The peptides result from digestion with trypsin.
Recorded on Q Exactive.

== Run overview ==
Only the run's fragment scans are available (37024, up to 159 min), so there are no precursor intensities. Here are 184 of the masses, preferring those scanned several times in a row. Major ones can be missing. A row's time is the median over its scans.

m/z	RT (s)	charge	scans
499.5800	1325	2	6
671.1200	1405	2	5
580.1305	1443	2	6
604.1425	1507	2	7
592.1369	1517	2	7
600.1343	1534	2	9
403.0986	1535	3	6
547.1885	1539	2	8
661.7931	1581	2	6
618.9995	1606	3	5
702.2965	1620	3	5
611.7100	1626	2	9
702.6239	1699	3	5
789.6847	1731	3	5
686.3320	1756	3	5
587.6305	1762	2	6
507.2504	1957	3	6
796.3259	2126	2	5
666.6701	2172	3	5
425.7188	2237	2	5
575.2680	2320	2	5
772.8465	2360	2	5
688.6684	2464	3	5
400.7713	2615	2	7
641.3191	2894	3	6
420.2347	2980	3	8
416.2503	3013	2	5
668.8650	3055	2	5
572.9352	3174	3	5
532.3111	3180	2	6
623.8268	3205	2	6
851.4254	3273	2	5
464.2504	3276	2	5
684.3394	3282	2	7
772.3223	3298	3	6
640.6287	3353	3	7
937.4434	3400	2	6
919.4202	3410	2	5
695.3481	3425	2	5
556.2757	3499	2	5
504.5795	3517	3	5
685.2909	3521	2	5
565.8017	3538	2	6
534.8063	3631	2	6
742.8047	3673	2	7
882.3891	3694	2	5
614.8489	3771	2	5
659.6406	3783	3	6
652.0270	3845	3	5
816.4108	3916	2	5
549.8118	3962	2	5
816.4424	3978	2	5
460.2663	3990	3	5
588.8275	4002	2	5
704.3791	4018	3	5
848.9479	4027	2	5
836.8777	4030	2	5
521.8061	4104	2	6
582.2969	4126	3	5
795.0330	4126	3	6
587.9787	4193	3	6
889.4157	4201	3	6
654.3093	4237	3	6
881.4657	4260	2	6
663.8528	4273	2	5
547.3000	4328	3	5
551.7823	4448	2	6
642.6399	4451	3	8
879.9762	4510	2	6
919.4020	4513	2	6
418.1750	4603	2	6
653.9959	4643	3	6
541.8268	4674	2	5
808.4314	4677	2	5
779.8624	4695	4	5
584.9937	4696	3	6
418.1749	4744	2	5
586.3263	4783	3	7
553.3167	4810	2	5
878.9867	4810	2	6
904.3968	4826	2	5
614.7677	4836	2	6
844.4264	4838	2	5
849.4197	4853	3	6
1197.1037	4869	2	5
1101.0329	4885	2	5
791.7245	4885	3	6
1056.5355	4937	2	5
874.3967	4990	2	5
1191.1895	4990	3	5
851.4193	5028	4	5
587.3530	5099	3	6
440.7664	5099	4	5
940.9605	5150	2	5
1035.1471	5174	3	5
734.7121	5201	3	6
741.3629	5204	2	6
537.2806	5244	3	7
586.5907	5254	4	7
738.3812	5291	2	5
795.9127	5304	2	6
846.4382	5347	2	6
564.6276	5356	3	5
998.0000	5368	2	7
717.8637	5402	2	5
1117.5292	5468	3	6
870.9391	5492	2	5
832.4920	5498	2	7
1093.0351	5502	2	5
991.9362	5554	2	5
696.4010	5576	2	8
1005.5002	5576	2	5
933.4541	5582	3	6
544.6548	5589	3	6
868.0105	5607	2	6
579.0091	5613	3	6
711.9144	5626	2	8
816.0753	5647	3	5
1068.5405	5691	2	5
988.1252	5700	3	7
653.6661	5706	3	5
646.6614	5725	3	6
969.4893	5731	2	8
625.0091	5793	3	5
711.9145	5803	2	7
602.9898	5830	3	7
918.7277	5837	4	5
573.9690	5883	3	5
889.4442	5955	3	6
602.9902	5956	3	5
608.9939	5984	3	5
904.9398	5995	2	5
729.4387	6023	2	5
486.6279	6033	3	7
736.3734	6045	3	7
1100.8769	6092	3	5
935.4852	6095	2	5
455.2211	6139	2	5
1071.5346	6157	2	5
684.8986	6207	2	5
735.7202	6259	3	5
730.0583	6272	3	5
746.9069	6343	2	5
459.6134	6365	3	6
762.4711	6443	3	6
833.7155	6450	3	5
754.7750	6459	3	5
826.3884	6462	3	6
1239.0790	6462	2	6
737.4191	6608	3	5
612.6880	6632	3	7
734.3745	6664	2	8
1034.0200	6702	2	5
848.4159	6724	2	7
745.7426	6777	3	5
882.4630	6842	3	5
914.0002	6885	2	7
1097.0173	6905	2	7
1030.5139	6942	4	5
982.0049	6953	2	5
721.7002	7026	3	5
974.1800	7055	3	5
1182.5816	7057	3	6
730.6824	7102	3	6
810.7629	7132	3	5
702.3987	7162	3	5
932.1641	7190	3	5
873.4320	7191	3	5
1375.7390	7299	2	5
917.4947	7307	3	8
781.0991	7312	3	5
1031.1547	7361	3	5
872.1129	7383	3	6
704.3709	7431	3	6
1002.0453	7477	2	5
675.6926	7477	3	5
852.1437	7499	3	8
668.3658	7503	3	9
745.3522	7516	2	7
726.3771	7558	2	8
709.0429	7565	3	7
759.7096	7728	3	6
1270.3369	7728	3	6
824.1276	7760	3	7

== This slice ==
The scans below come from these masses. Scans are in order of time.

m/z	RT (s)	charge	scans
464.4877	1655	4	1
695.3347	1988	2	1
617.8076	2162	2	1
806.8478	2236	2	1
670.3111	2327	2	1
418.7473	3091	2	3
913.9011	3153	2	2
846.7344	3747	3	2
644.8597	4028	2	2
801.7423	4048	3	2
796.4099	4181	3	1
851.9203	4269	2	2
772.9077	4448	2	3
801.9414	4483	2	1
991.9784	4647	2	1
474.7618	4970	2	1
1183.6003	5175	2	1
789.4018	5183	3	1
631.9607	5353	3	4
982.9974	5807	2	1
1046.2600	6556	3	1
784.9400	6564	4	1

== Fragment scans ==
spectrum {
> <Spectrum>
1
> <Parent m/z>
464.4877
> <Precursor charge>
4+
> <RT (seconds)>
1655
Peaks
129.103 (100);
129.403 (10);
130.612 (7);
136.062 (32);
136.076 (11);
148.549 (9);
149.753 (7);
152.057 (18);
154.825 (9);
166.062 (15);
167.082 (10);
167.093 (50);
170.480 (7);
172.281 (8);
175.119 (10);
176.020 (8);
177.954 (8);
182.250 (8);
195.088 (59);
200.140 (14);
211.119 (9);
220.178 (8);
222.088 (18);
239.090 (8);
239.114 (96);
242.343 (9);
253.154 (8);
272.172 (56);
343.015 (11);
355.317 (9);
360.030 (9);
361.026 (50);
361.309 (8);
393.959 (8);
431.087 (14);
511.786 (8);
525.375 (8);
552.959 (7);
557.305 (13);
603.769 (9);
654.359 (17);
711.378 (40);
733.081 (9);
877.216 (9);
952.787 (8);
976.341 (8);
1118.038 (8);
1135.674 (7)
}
Likeliest peptide: THPSAKC[+57.0215]YAKGPGVEPR [90%]
What each peak is: Imm-Y 136.076 | y_1 175.119 | a_2 211.119 | b_2 239.114 | y_2 272.172 | y_5 557.305 | y_6 654.359 | y_7 711.378

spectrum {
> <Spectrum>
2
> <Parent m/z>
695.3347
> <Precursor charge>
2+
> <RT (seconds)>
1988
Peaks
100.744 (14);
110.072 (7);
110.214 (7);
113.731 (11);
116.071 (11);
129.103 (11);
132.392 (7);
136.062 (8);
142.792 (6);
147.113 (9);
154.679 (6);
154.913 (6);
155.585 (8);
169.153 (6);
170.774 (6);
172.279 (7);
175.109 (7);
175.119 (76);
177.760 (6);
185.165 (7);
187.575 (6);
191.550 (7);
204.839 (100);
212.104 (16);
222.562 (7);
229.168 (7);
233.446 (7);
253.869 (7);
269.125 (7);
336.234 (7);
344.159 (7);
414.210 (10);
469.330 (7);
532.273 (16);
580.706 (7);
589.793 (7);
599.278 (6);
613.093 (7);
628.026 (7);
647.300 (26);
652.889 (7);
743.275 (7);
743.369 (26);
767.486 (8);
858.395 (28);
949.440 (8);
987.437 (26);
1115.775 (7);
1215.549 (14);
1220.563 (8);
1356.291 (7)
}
Likeliest peptide: unidentified

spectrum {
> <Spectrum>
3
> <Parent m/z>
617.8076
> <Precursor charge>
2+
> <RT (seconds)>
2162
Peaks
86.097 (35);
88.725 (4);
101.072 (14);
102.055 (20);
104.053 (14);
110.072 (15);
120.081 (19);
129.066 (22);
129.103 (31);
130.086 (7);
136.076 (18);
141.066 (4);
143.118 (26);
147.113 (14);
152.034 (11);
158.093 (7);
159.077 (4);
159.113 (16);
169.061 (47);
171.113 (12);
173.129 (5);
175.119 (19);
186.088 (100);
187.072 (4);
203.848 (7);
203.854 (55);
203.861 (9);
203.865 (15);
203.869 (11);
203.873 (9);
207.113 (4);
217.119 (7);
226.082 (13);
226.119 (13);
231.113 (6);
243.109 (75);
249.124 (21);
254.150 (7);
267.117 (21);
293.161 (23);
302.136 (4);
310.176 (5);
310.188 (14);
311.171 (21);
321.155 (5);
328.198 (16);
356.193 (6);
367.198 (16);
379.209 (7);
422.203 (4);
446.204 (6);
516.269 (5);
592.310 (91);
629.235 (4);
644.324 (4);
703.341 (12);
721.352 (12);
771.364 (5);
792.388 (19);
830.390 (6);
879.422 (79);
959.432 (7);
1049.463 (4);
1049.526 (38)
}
Likeliest peptide: GQGISAEPQGYK [99%]
What each peak is: Imm-L/I 86.097 | Imm-Q 101.072 | Imm-E 102.055 | y_1-H2O 129.103 | y_1-NH3 130.086 | Imm-Y 136.076 | int. SA-H2O 141.066 | int. GI-CO 143.118 | y_1 147.113 | a_2 158.093 | int. SA 159.077 | b_2-NH3 169.061 | int. GI 171.113 | b_2 186.088 | b_3-NH3 226.082 | int. PQ 226.119 | b_3 243.109 | y_2 310.176 | a_4 328.198 | b_4 356.193 | y_3 367.198 | int. PQGY 446.204 | y_5 592.310 | y_6-H2O 703.341 | y_6 721.352 | y_7 792.388 | y_8 879.422 | y_10 1049.526

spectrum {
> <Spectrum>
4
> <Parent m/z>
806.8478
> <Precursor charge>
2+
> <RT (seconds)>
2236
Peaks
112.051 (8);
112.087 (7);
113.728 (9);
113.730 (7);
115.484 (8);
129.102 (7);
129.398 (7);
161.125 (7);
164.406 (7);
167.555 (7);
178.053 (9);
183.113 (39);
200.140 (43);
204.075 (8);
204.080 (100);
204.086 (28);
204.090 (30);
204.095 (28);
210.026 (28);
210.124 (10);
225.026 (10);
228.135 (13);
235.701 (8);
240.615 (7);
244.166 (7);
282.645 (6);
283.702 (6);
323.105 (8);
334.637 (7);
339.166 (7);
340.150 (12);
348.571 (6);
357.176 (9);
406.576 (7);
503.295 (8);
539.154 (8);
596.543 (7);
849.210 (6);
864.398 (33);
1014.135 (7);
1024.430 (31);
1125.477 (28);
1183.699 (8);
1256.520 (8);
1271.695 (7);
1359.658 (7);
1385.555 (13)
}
Likeliest peptide: QVEMTC[+57.0215]GGC[+57.0215]SGAVTR [90%]
What each peak is: Imm-R-NH3 112.087 | a_2 200.140 | b_2-H2O 210.124 | b_2 228.135 | b_3-H2O 339.166 | b_3-NH3 340.150 | b_3 357.176 | y_5 503.295 | y_9 864.398 | y_10 1024.430 | y_11 1125.477 | y_12 1256.520 | y_13 1385.555

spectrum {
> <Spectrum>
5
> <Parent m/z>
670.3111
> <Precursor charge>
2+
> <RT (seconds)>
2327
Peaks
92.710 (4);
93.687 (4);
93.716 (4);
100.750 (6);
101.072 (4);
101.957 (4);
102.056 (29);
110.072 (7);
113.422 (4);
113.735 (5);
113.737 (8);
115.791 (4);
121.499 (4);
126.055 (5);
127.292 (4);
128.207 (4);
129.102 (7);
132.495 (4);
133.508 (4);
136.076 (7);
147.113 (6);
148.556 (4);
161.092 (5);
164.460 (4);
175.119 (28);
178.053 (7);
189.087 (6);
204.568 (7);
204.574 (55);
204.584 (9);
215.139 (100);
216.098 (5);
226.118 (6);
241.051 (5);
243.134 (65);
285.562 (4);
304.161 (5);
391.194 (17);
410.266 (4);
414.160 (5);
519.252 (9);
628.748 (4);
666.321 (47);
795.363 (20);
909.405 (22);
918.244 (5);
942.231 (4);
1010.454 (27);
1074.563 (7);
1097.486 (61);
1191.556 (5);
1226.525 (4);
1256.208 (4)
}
Likeliest peptide: LESTNEFQSER [99%]
What each peak is: Imm-Q 101.072 | Imm-E 102.056 | int. ST-CO 161.092 | y_1 175.119 | int. ST 189.087 | a_2 215.139 | int. TN 216.098 | b_2 243.134 | y_2 304.161 | y_3 391.194 | y_4 519.252 | y_5 666.321 | y_6 795.363 | y_7 909.405 | y_8 1010.454 | y_9 1097.486 | y_10 1226.525

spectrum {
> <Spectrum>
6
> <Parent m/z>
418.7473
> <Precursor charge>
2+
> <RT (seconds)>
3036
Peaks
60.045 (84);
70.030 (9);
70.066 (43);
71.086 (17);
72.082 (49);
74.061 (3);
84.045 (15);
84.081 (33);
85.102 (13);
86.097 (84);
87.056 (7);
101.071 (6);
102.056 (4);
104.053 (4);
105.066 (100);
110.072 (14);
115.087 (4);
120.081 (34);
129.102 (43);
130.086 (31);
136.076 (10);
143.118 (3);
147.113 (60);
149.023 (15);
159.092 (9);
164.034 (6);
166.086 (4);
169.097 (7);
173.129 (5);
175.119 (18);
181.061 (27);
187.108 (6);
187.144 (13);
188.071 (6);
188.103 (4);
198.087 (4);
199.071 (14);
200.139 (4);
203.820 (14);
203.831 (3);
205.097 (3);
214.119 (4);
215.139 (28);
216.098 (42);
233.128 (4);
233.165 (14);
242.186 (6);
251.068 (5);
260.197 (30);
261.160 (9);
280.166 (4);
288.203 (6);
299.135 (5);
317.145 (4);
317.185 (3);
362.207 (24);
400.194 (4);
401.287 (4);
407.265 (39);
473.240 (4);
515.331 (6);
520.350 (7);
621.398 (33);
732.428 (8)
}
Likeliest peptide: SQTIFLK [90%]
What each peak is: a_1 60.045 | Imm-T 74.061 | Imm-Q-NH3 84.045 | Imm-K-NH3 84.081 | Imm-L/I 86.097 | Imm-Q 101.071 | Imm-F 120.081 | y_1-H2O 129.102 | y_1-NH3 130.086 | y_1 147.113 | int. TI-CO 187.144 | a_2 188.103 | b_2-H2O 198.087 | b_2-NH3 199.071 | int. TI 215.139 | b_2 216.098 | int. IF-CO 233.165 | y_2-H2O 242.186 | y_2 260.197 | int. IF 261.160 | b_3-H2O 299.135 | b_3 317.145 | int. TIF 362.207 | y_3 407.265 | y_4 520.350 | y_5 621.398 | y_6-NH3 732.428

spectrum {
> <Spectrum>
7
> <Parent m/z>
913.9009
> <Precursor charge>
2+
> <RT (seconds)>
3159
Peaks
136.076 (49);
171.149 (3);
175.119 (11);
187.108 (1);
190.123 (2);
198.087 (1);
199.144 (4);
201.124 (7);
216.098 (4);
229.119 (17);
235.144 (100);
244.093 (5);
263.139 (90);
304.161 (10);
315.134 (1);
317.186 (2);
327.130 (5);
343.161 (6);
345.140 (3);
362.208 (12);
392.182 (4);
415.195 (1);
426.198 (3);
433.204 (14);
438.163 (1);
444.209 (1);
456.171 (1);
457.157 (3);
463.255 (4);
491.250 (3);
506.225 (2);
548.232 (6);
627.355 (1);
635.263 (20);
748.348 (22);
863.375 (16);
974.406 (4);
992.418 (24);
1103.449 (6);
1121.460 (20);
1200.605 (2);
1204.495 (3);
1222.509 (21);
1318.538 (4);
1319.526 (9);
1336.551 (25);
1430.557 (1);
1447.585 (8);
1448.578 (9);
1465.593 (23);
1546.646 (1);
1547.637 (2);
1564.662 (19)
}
Likeliest peptide: YVVENTEEDLSDEER [99%]
What each peak is: Imm-Y 136.076 | int. VV-CO 171.149 | y_1 175.119 | int. NT-H2O 198.087 | int. VV 199.144 | int. LS 201.124 | int. NT 216.098 | int. VE 229.119 | a_2 235.144 | int. EN 244.093 | b_2 263.139 | y_2 304.161 | int. ENT-H2O 327.130 | int. VEN 343.161 | int. ENT 345.140 | b_3 362.208 | y_3-H2O 415.195 | y_3 433.204 | int. VENT 444.209 | a_4 463.255 | b_4 491.250 | y_4 548.232 | y_5 635.263 | y_6 748.348 | y_7 863.375 | y_8-H2O 974.406 | y_8 992.418 | y_9-H2O 1103.449 | y_9 1121.460 | y_10-H2O 1204.495 | y_10 1222.509 | y_11-H2O 1318.538 | y_11-NH3 1319.526 | y_11 1336.551 | y_12-H2O 1447.585 | y_12-NH3 1448.578 | y_12 1465.593 | y_13-H2O 1546.646 | y_13-NH3 1547.637 | y_13 1564.662

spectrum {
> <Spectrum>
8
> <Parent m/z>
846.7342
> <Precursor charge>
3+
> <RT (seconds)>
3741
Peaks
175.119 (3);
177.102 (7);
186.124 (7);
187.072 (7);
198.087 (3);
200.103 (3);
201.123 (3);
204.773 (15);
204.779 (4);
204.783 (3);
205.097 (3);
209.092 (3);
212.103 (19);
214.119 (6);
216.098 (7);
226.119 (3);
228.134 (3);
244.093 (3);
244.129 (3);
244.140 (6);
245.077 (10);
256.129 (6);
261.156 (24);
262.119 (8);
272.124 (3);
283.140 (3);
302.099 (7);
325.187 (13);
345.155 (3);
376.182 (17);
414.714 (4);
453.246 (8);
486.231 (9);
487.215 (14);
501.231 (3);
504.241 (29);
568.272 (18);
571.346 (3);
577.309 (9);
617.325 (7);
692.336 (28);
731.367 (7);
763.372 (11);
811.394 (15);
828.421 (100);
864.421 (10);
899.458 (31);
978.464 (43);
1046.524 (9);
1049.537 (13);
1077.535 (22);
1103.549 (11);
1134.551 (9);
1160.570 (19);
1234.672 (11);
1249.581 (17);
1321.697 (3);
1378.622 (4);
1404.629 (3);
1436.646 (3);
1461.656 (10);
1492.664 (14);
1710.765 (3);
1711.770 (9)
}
Likeliest peptide: SRYGIDATNVGDEGGFAPNIQDNK [99%]
What each peak is: int. GF-CO 177.102 | int. NV-CO 186.124 | int. DA 187.072 | int. TN-H2O 198.087 | int. GF 205.097 | int. PN 212.103 | int. NV 214.119 | int. TN 216.098 | int. NI 228.134 | int. QD 244.093 | y_2-NH3 244.129 | b_2 244.140 | int. DE 245.077 | y_2 261.156 | int. GGF 262.119 | int. VGD 272.124 | int. APN 283.140 | int. GDE 302.099 | int. PNI 325.187 | y_3 376.182 | y_7++ 414.714 | int. PNIQ 453.246 | y_4-H2O 486.231 | y_4-NH3 487.215 | y_4 504.241 | int. PNIQD 568.272 | b_5 577.309 | y_5 617.325 | b_6 692.336 | y_6 731.367 | b_7 763.372 | y_7-NH3 811.394 | y_7 828.421 | b_8 864.421 | y_8 899.458 | b_9 978.464 | y_9 1046.524 | a_10 1049.537 | b_10 1077.535 | y_10 1103.549 | b_11 1134.551 | y_11 1160.570 | b_12 1249.581 | b_13 1378.622 | y_13 1404.629 | y_14 1461.656 | b_15 1492.664 | b_17 1710.765

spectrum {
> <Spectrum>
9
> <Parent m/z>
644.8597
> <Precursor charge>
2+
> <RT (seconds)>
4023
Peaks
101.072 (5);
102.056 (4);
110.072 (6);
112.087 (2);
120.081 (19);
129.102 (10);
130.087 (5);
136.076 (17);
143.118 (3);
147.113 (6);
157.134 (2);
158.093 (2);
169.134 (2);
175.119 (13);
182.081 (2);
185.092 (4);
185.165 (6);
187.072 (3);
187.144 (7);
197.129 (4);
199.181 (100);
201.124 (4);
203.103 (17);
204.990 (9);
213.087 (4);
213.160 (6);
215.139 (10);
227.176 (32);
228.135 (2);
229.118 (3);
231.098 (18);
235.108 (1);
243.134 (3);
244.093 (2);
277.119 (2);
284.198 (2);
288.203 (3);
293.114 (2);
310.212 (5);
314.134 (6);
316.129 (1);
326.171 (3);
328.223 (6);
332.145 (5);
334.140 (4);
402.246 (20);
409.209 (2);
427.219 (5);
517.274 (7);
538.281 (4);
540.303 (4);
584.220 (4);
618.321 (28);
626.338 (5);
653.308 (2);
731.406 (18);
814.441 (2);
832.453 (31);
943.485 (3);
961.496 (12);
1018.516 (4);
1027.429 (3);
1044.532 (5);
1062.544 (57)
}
Likeliest peptide: LITETLTDNLR [99%]
What each peak is: Imm-E 102.056 | Imm-R-NH3 112.087 | y_1-NH3 158.093 | y_1 175.119 | int. IT-CO 187.144 | int. IT-H2O 197.129 | a_2 199.181 | int. TE-CO 203.103 | int. TE-H2O 213.087 | int. IT 215.139 | b_2 227.176 | int. NL 228.135 | int. TE 231.098 | y_2 288.203 | b_3-H2O 310.212 | int. TET-H2O 314.134 | b_3 328.223 | int. TET 332.145 | y_3 402.246 | y_4 517.274 | b_5-H2O 540.303 | y_5 618.321 | y_6 731.406 | y_7-H2O 814.441 | y_7 832.453 | y_8-H2O 943.485 | y_8 961.496 | y_9-H2O 1044.532 | y_9 1062.544

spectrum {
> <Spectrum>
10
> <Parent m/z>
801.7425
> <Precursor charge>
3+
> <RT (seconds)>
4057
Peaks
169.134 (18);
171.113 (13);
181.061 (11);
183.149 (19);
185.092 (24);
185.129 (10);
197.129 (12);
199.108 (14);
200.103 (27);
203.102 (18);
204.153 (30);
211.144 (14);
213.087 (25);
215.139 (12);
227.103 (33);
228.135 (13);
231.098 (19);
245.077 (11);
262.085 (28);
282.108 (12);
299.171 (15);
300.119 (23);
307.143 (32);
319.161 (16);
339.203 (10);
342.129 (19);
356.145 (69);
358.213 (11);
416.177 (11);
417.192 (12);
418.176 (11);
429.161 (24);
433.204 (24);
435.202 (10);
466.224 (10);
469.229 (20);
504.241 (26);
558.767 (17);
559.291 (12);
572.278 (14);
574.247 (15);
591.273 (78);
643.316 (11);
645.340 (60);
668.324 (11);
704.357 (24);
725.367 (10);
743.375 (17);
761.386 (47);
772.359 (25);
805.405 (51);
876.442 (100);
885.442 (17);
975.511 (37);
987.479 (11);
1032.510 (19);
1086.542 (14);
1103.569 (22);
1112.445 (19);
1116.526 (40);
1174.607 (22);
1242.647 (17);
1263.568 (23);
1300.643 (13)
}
Likeliest peptide: M[+15.9949]SKPVTTPEEIAQVATISANGDK [99%]
What each peak is: int. PV-CO 169.134 | int. VA 171.113 | int. TT-H2O 185.092 | int. IA 185.129 | int. PV 197.129 | int. TP 199.108 | int. AQ 200.103 | int. TT 203.102 | int. TI 215.139 | int. PE 227.103 | int. QV 228.135 | b_3-CH4SO 299.171 | y_3 319.161 | int. PEE 356.145 | y_4-NH3 416.177 | y_4 433.204 | int. PEEI 469.229 | y_5 504.241 | b_10++ 558.767 | b_5 559.291 | y_6-NH3 574.247 | y_6 591.273 | b_6-NH3 643.316 | int. PEEIAQ 668.324 | y_7 704.357 | b_7-H2O 743.375 | b_7 761.386 | y_8 805.405 | y_9 876.442 | y_10 975.511 | b_9 987.479 | y_11-NH3 1086.542 | y_11 1103.569 | b_10 1116.526 | y_12 1174.607 | b_12 1300.643

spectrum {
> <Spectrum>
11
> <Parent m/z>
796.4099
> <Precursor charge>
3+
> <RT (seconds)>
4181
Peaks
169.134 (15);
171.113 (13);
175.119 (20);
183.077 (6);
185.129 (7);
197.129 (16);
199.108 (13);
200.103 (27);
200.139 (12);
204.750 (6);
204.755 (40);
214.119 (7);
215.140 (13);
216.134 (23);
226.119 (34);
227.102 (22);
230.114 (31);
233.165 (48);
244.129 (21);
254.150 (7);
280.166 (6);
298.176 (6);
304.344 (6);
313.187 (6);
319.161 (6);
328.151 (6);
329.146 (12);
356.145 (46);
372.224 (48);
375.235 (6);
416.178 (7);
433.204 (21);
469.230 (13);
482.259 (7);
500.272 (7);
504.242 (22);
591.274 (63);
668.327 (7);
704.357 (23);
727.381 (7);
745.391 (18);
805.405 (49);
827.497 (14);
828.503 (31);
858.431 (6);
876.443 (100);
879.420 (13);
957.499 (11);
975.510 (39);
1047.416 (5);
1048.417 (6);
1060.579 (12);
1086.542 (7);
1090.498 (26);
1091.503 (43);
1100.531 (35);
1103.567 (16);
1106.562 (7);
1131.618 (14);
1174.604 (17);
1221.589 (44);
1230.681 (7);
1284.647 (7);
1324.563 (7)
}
Relative to scan 10, this peptide measures about 16.00 Da lighter. Shared peaks include scan 10's y_5, y_6, y_7, y_8, y_9, y_10, y_11 and y_12. Moved by the same mass: scan 10's b_7 to 745.391, b_10 to 1100.531, b_12 to 1284.647.
Likeliest peptide: MSKPVTTPEEIAQVATISANGDK [99%]
What each peak is: y_2-H2O 244.129 | int. PVT-H2O 280.166 | int. PVT 298.176 | int. SKP 313.187 | y_3 319.161 | int. TPE 328.151 | int. PEE 356.145 | y_4-NH3 416.178 | y_4 433.204 | int. PEEI 469.230 | y_5 504.242 | y_6 591.274 | int. PEEIAQ 668.327 | y_7 704.357 | b_7-H2O 727.381 | b_7 745.391 | y_8 805.405 | y_9-H2O 858.431 | y_9 876.443 | y_10-H2O 957.499 | y_10 975.510 | y_11-NH3 1086.542 | b_10 1100.531 | y_11 1103.567 | y_12 1174.604 | b_12 1284.647

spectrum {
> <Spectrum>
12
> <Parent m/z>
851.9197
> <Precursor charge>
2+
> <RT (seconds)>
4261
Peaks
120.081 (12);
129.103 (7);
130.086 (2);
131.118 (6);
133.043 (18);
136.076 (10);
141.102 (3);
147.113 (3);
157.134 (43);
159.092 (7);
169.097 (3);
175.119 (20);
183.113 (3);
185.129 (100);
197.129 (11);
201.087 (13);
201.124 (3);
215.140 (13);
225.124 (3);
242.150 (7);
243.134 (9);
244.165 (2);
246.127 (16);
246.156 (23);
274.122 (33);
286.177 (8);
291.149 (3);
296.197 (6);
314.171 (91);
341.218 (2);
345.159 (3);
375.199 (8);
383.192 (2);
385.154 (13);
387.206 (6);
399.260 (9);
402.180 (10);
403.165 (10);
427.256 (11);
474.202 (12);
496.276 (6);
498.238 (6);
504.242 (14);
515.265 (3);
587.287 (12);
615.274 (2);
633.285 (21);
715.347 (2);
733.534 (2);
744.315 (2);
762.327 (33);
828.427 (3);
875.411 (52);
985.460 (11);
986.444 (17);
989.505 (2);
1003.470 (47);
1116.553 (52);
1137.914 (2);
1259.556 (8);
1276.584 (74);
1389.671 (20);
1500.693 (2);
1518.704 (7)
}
Likeliest peptide: LAEIC[+57.0215]LQLEEEEAR [99%]
What each peak is: Imm-C(cam) 133.043 | a_2 157.134 | y_1 175.119 | b_2 185.129 | int. AE 201.087 | int. EI-CO 215.140 | int. EI-H2O 225.124 | int. LQ 242.150 | int. EI 243.134 | int. IC[+57.0215]-CO 246.127 | y_2 246.156 | int. IC[+57.0215] 274.122 | a_3 286.177 | b_3 314.171 | y_3 375.199 | int. EIC[+57.0215]-H2O 385.154 | int. IC[+57.0215]L 387.206 | a_4 399.260 | int. C[+57.0215]LQ 402.180 | int. EIC[+57.0215] 403.165 | b_4 427.256 | int. AEIC[+57.0215] 474.202 | y_4 504.242 | int. IC[+57.0215]LQ 515.265 | b_5 587.287 | y_5-H2O 615.274 | y_5 633.285 | y_6-H2O 744.315 | y_6 762.327 | b_7 828.427 | y_7 875.411 | y_8-H2O 985.460 | y_8-NH3 986.444 | y_8 1003.470 | y_9 1116.553 | y_10-NH3 1259.556 | y_10 1276.584 | y_11 1389.671 | y_12-H2O 1500.693 | y_12 1518.704

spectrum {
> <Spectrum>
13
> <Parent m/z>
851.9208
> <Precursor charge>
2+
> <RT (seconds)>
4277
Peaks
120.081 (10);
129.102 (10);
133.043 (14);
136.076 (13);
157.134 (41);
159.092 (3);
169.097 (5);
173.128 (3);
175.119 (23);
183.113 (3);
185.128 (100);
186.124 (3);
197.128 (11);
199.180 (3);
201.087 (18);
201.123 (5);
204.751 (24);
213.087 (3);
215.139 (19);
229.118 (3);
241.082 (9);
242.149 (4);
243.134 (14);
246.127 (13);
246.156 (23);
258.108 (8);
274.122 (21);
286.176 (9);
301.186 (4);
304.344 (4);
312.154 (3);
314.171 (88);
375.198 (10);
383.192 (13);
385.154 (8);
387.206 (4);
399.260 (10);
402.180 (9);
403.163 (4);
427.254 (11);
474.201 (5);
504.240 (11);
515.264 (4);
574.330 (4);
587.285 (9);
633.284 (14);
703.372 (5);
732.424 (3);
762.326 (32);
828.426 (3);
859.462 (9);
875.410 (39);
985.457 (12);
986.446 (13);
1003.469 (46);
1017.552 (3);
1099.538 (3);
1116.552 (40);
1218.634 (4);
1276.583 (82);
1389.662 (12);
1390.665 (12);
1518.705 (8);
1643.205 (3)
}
The same precursor as scan 12 and at about the same time. The peaks in common include scan 12's y_5, y_6, y_7, y_8, y_9, y_10, y_11 and y_12.
Likeliest peptide: LAEIC[+57.0215]LQLEEEEAR [99%]
What each peak is: Imm-C(cam) 133.043 | a_2 157.134 | y_1 175.119 | b_2 185.128 | int. AE 201.087 | int. EI-CO 215.139 | int. LQ 242.149 | int. EI 243.134 | int. IC[+57.0215]-CO 246.127 | y_2 246.156 | int. IC[+57.0215] 274.122 | a_3 286.176 | b_3 314.171 | y_3 375.198 | int. EIC[+57.0215]-H2O 385.154 | int. IC[+57.0215]L 387.206 | a_4 399.260 | int. C[+57.0215]LQ 402.180 | int. EIC[+57.0215] 403.163 | b_4 427.254 | int. AEIC[+57.0215] 474.201 | y_4 504.240 | int. IC[+57.0215]LQ 515.264 | b_5 587.285 | y_5 633.284 | y_6 762.326 | b_7 828.426 | y_7 875.410 | y_8-H2O 985.457 | y_8-NH3 986.446 | y_8 1003.469 | y_9 1116.552 | y_10 1276.583 | y_11 1389.662 | y_11 13C 1390.665 | y_12 1518.705

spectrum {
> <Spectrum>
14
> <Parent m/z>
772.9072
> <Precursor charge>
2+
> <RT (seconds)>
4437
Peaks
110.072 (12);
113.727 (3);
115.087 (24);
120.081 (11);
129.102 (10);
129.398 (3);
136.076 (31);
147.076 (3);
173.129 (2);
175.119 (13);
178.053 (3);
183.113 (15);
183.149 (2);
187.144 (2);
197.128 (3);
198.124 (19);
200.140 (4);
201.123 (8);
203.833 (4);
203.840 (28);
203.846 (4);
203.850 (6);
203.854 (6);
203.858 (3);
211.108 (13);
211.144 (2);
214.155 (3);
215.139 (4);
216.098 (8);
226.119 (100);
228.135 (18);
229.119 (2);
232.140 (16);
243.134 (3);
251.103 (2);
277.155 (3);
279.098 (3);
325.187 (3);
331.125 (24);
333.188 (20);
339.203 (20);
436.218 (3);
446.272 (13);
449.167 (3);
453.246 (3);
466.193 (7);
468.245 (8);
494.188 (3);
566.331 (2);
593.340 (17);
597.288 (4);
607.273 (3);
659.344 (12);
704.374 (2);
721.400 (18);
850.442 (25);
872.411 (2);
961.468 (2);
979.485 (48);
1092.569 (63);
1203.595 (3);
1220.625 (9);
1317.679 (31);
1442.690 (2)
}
Likeliest peptide: LNPQLEEQFLTGR [99%]
What each peak is: Imm-F 120.081 | y_1 175.119 | int. LT-CO 187.144 | int. LT-H2O 197.128 | int. PQ-CO 198.124 | a_2 200.140 | b_2-NH3 211.108 | int. LT 215.139 | int. PQ 226.119 | b_2 228.135 | y_2 232.140 | int. LE 243.134 | b_3 325.187 | y_3 333.188 | int. PQL 339.203 | b_4-NH3 436.218 | y_4 446.272 | b_4 453.246 | int. PQLE 468.245 | b_5 566.331 | y_5 593.340 | int. PQLEE 597.288 | y_11++ 659.344 | y_6-NH3 704.374 | y_6 721.400 | y_7 850.442 | y_8-H2O 961.468 | y_8 979.485 | y_9 1092.569 | y_10-NH3 1203.595 | y_10 1220.625 | y_11 1317.679

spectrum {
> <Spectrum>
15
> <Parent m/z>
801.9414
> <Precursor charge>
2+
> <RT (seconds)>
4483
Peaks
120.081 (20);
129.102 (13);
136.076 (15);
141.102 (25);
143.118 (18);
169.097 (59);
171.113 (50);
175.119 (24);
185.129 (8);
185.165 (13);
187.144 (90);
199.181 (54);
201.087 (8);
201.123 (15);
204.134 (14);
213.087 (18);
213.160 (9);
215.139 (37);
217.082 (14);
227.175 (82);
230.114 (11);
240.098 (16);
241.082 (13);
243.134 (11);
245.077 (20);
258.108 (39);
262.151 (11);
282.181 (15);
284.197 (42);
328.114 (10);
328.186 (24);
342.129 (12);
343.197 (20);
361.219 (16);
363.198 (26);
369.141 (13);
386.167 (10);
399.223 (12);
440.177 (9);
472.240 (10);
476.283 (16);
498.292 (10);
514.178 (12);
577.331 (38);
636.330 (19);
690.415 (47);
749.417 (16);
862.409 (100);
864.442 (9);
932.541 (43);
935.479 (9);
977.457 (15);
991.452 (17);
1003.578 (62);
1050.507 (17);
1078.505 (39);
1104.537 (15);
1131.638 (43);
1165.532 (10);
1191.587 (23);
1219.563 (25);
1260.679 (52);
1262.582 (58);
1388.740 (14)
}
Likeliest peptide: TLQEQAEILTLTSR [99%]
What each peak is: y_1 175.119 | a_2 187.144 | b_2 215.139 | y_2 262.151 | b_3 343.197 | y_3 363.198 | int. QEQ 386.167 | b_4 472.240 | y_4 476.283 | y_5 577.331 | y_6 690.415 | y_8 932.541 | y_9 1003.578 | y_10 1131.638 | y_11 1260.679 | y_12 1388.740
Probably mixed in: AVLVDLEPGTMDSVR/2 at m/z 801.41, with b_2 171.113 | b_3 284.197 | y_3 361.219 | b_5 498.292 | y_8 862.409 | y_9 991.452 | y_10 1104.537 | y_11 1219.563

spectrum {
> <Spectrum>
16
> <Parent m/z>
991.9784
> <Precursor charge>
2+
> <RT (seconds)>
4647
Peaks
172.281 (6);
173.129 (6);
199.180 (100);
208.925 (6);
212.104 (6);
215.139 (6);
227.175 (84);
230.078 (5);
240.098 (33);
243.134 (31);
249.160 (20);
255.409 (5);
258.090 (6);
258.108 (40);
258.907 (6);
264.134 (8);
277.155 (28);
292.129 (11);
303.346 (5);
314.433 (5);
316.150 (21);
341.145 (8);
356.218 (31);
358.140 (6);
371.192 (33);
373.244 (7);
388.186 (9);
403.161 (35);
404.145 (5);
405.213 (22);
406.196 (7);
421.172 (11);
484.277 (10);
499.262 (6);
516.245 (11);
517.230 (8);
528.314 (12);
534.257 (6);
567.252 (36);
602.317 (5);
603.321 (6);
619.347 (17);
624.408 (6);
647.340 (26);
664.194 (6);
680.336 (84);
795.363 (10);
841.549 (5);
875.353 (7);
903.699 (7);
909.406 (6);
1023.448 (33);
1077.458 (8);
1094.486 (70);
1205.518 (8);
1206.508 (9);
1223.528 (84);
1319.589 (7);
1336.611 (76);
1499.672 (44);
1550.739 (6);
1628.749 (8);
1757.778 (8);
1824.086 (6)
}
Likeliest peptide: LLEQYLEANNDIRNDY [99%]
What each peak is: a_2 199.180 | int. LE-CO 215.139 | b_2 227.175 | int. ND 230.078 | int. EQ-H2O 240.098 | int. LE 243.134 | int. YL-CO 249.160 | int. EQ 258.108 | int. QY-CO 264.134 | int. YL 277.155 | int. QY 292.129 | b_3 356.218 | int. LEQ 371.192 | int. YLE-H2O 388.186 | int. EQY-H2O 403.161 | int. QYL 405.213 | int. YLE 406.196 | int. EQY 421.172 | b_4 484.277 | int. NDIR 499.262 | int. LEQY 534.257 | y_4 567.252 | a_5 619.347 | b_5 647.340 | y_5 680.336 | y_6 795.363 | y_7 909.406 | y_8 1023.448 | y_9-NH3 1077.458 | y_9 1094.486 | y_10-H2O 1205.518 | y_10-NH3 1206.508 | y_10 1223.528 | y_11-NH3 1319.589 | y_11 1336.611 | y_12 1499.672

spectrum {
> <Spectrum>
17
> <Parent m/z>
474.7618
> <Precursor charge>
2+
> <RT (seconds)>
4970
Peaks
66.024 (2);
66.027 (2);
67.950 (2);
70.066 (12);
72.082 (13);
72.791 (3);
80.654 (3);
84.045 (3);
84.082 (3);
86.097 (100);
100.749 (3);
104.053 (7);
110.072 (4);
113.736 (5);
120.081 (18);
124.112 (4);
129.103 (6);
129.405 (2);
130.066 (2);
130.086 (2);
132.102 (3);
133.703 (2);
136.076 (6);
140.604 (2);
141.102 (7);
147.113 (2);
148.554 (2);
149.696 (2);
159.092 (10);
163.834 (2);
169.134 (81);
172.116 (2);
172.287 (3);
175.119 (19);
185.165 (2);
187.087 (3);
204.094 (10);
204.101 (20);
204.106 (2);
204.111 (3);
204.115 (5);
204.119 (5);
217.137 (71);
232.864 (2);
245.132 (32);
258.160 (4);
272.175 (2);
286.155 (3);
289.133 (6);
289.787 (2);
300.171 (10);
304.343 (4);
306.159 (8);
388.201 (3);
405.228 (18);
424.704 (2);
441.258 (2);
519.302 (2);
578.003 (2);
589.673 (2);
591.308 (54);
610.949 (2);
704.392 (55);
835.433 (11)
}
Likeliest peptide: LMIWVMR [99%]
What each peak is: Imm-V 72.082 | Imm-L/I 86.097 | Imm-M 104.053 | Imm-W 159.092 | y_1 175.119 | a_2 217.137 | b_2 245.132 | int. WV-CO 258.160 | int. IW-CO 272.175 | int. WV 286.155 | y_2-NH3 289.133 | int. IW 300.171 | y_2 306.159 | y_3-NH3 388.201 | y_3 405.228 | y_4 591.308 | y_5 704.392 | y_6 835.433

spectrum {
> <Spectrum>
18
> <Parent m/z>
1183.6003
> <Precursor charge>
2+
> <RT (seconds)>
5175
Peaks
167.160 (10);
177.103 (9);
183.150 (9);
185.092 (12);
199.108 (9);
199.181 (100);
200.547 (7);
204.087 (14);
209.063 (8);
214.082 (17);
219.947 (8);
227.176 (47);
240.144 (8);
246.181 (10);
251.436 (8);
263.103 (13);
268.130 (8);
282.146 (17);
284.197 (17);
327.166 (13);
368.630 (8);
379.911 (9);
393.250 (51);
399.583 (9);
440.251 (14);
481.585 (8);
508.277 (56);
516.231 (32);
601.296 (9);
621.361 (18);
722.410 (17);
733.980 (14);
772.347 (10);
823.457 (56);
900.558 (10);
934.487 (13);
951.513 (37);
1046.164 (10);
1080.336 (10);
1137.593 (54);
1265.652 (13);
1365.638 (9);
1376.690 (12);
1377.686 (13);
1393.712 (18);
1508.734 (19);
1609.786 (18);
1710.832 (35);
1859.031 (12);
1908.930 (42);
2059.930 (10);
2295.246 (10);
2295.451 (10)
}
Likeliest peptide: LIGSSPTTTDQQWQTTLDFVK [99%]
What each peak is: int. SP 185.092 | int. PT 199.108 | a_2 199.181 | b_2 227.176 | y_2 246.181 | int. DF 263.103 | b_3 284.197 | y_3 393.250 | b_5-H2O 440.251 | y_4 508.277 | int. PTTTD 516.231 | y_5 621.361 | y_6 722.410 | y_7 823.457 | y_8-NH3 934.487 | y_8 951.513 | y_9 1137.593 | y_10 1265.652 | y_11-NH3 1376.690 | y_11-NH3 13C 1377.686 | y_11 1393.712 | y_12 1508.734 | y_13 1609.786 | y_14 1710.832 | y_16 1908.930

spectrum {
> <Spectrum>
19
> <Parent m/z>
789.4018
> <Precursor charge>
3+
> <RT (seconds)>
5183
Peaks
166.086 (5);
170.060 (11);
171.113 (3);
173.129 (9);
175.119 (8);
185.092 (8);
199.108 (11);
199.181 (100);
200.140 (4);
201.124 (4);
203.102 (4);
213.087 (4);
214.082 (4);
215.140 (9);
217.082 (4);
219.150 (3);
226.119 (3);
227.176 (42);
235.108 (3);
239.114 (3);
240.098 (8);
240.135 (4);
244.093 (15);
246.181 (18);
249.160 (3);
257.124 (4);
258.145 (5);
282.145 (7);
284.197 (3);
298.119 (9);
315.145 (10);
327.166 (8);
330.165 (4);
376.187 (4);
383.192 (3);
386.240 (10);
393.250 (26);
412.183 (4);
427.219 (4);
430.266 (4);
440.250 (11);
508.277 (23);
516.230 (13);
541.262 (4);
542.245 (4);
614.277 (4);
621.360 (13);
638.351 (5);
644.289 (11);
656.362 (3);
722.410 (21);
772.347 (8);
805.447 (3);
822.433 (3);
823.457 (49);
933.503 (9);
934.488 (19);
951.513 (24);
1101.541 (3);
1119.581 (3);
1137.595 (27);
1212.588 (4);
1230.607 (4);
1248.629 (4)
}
Same neutral mass as scan 18, at another charge and at about the same time. Recurring here: that scan's y_2, y_3, y_4, y_5, y_6, y_7, y_8 and y_9.
Likeliest peptide: LIGSSPTTTDQQWQTTLDFVK [99%]
What each peak is: int. IG 171.113 | int. SP 185.092 | int. PT 199.108 | a_2 199.181 | int. TT 203.102 | int. TL 215.140 | int. TD 217.082 | b_2 227.176 | int. IGS-H2O 240.135 | int. DQ 244.093 | y_2 246.181 | int. QQ 257.124 | int. IGS 258.145 | b_3 284.197 | int. QW 315.145 | int. TLD 330.165 | int. LDF 376.187 | y_3 393.250 | b_5-H2O 440.250 | y_4 508.277 | int. PTTTD 516.230 | y_5 621.360 | b_7-H2O 638.351 | int. PTTTDQ 644.289 | b_7 656.362 | y_6 722.410 | y_7-H2O 805.447 | y_7 823.457 | y_8-H2O 933.503 | y_8-NH3 934.488 | y_8 951.513 | b_11 1101.541 | y_9-H2O 1119.581 | y_9 1137.595 | y_10-NH3 1248.629

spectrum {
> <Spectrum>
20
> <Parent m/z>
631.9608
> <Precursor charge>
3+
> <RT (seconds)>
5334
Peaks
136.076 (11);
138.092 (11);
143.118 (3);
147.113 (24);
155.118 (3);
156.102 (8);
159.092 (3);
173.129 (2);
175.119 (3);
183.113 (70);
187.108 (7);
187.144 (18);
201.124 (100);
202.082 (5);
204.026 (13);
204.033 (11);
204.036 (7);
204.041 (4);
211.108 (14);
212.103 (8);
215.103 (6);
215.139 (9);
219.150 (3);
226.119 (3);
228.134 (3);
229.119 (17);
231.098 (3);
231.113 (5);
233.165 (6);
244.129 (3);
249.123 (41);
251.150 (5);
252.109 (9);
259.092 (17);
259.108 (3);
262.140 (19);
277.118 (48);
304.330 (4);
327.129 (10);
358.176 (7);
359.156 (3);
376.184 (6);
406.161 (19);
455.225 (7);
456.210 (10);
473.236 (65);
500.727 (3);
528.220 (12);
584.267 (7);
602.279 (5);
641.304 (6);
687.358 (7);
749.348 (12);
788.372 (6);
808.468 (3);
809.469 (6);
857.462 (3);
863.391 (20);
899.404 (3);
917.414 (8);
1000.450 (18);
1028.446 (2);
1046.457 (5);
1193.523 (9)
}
Likeliest peptide: unidentified

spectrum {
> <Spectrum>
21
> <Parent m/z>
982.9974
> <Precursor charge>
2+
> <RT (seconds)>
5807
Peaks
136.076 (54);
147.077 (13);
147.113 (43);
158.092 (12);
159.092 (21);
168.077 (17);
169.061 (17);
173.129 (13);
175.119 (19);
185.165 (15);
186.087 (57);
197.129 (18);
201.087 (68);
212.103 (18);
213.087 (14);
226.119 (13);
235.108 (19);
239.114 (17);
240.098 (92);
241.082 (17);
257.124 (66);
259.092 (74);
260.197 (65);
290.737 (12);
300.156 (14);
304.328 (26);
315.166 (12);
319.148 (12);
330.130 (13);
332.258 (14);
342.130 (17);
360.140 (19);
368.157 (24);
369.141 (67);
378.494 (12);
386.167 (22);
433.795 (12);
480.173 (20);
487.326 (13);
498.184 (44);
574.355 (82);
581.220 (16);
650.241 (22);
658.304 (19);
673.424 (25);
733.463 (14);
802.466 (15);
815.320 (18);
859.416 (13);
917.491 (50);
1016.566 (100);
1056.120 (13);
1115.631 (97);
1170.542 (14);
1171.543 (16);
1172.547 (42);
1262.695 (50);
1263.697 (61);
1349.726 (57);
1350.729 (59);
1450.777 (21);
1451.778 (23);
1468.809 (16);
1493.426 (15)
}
Likeliest peptide: QGAEETSFVVDEVSNIIK [99%]
What each peak is: y_1 147.113 | a_2 158.092 | b_2-H2O 168.077 | b_2-NH3 169.061 | b_2 186.087 | int. AE 201.087 | int. SF 235.108 | b_3-H2O 239.114 | b_3-NH3 240.098 | int. EE-H2O 241.082 | b_3 257.124 | int. EE 259.092 | y_2 260.197 | int. SNI 315.166 | int. AEE 330.130 | int. EET-H2O 342.130 | int. EET 360.140 | b_4-H2O 368.157 | b_4-NH3 369.141 | b_4 386.167 | y_4 487.326 | b_5-NH3 498.184 | y_5 574.355 | y_6 673.424 | y_7 802.466 | y_8 917.491 | y_9 1016.566 | y_10 1115.631 | y_11 1262.695 | y_11 13C 1263.697 | y_12 1349.726 | y_12 13C 1350.729 | y_13 1450.777 | y_13 13C 1451.778

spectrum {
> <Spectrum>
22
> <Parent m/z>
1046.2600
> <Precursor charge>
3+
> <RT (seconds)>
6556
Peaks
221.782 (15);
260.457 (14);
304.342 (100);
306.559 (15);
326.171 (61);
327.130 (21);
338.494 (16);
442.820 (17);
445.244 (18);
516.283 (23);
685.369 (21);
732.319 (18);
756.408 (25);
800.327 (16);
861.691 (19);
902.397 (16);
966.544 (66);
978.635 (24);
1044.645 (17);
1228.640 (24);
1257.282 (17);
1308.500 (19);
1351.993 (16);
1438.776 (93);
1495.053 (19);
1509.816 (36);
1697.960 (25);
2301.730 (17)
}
Likeliest peptide: LGVKPLASIVGFADASVAPIDFPIAPAAAMPK selected as M+2 [60%] / other [40%]
What each peak is: int. PID 326.171 | y_7 685.369 | y_8 756.408 | y_10 966.544 | b_10 978.635 | y_12 1228.640 | y_14 1438.776 | y_15 1509.816

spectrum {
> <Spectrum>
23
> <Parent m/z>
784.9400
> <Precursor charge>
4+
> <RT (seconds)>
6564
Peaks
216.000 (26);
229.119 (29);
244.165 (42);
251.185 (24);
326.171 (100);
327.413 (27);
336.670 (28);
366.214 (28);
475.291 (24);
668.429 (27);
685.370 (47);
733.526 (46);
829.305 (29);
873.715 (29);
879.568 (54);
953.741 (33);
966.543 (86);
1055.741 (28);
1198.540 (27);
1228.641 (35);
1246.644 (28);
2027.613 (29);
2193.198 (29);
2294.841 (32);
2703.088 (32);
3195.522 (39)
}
Likeliest peptide: LGVKPLASIVGFADASVAPIDFPIAPAAAMPK selected as M+2 [60%] / other [40%]
What each peak is: y_2 244.165 | int. PID 326.171 | y_7 685.370 | b_9 879.568 | y_10 966.543 | y_12 1228.641

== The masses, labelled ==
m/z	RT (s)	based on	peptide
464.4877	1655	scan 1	THPSAKC[+57.0215]YAKGPGVEPR
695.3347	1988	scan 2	unknown
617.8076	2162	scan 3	GQGISAEPQGYK
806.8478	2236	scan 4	QVEMTC[+57.0215]GGC[+57.0215]SGAVTR
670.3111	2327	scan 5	LESTNEFQSER
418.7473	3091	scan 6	SQTIFLK
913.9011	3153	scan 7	YVVENTEEDLSDEER
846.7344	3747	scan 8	SRYGIDATNVGDEGGFAPNIQDNK
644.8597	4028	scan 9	LITETLTDNLR
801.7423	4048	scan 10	M[+15.9949]SKPVTTPEEIAQVATISANGDK
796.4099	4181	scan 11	MSKPVTTPEEIAQVATISANGDK
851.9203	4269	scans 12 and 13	LAEIC[+57.0215]LQLEEEEAR
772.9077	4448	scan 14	LNPQLEEQFLTGR
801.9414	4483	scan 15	TLQEQAEILTLTSR
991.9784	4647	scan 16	LLEQYLEANNDIRNDY
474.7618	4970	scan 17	LMIWVMR
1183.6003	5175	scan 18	LIGSSPTTTDQQWQTTLDFVK
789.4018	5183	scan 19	LIGSSPTTTDQQWQTTLDFVK
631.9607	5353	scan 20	unknown
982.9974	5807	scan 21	QGAEETSFVVDEVSNIIK
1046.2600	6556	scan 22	LGVKPLASIVGFADASVAPIDFPIAPAAAMPK selected as M+2 (uncertain)
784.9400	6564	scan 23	LGVKPLASIVGFADASVAPIDFPIAPAAAMPK selected as M+2 (uncertain)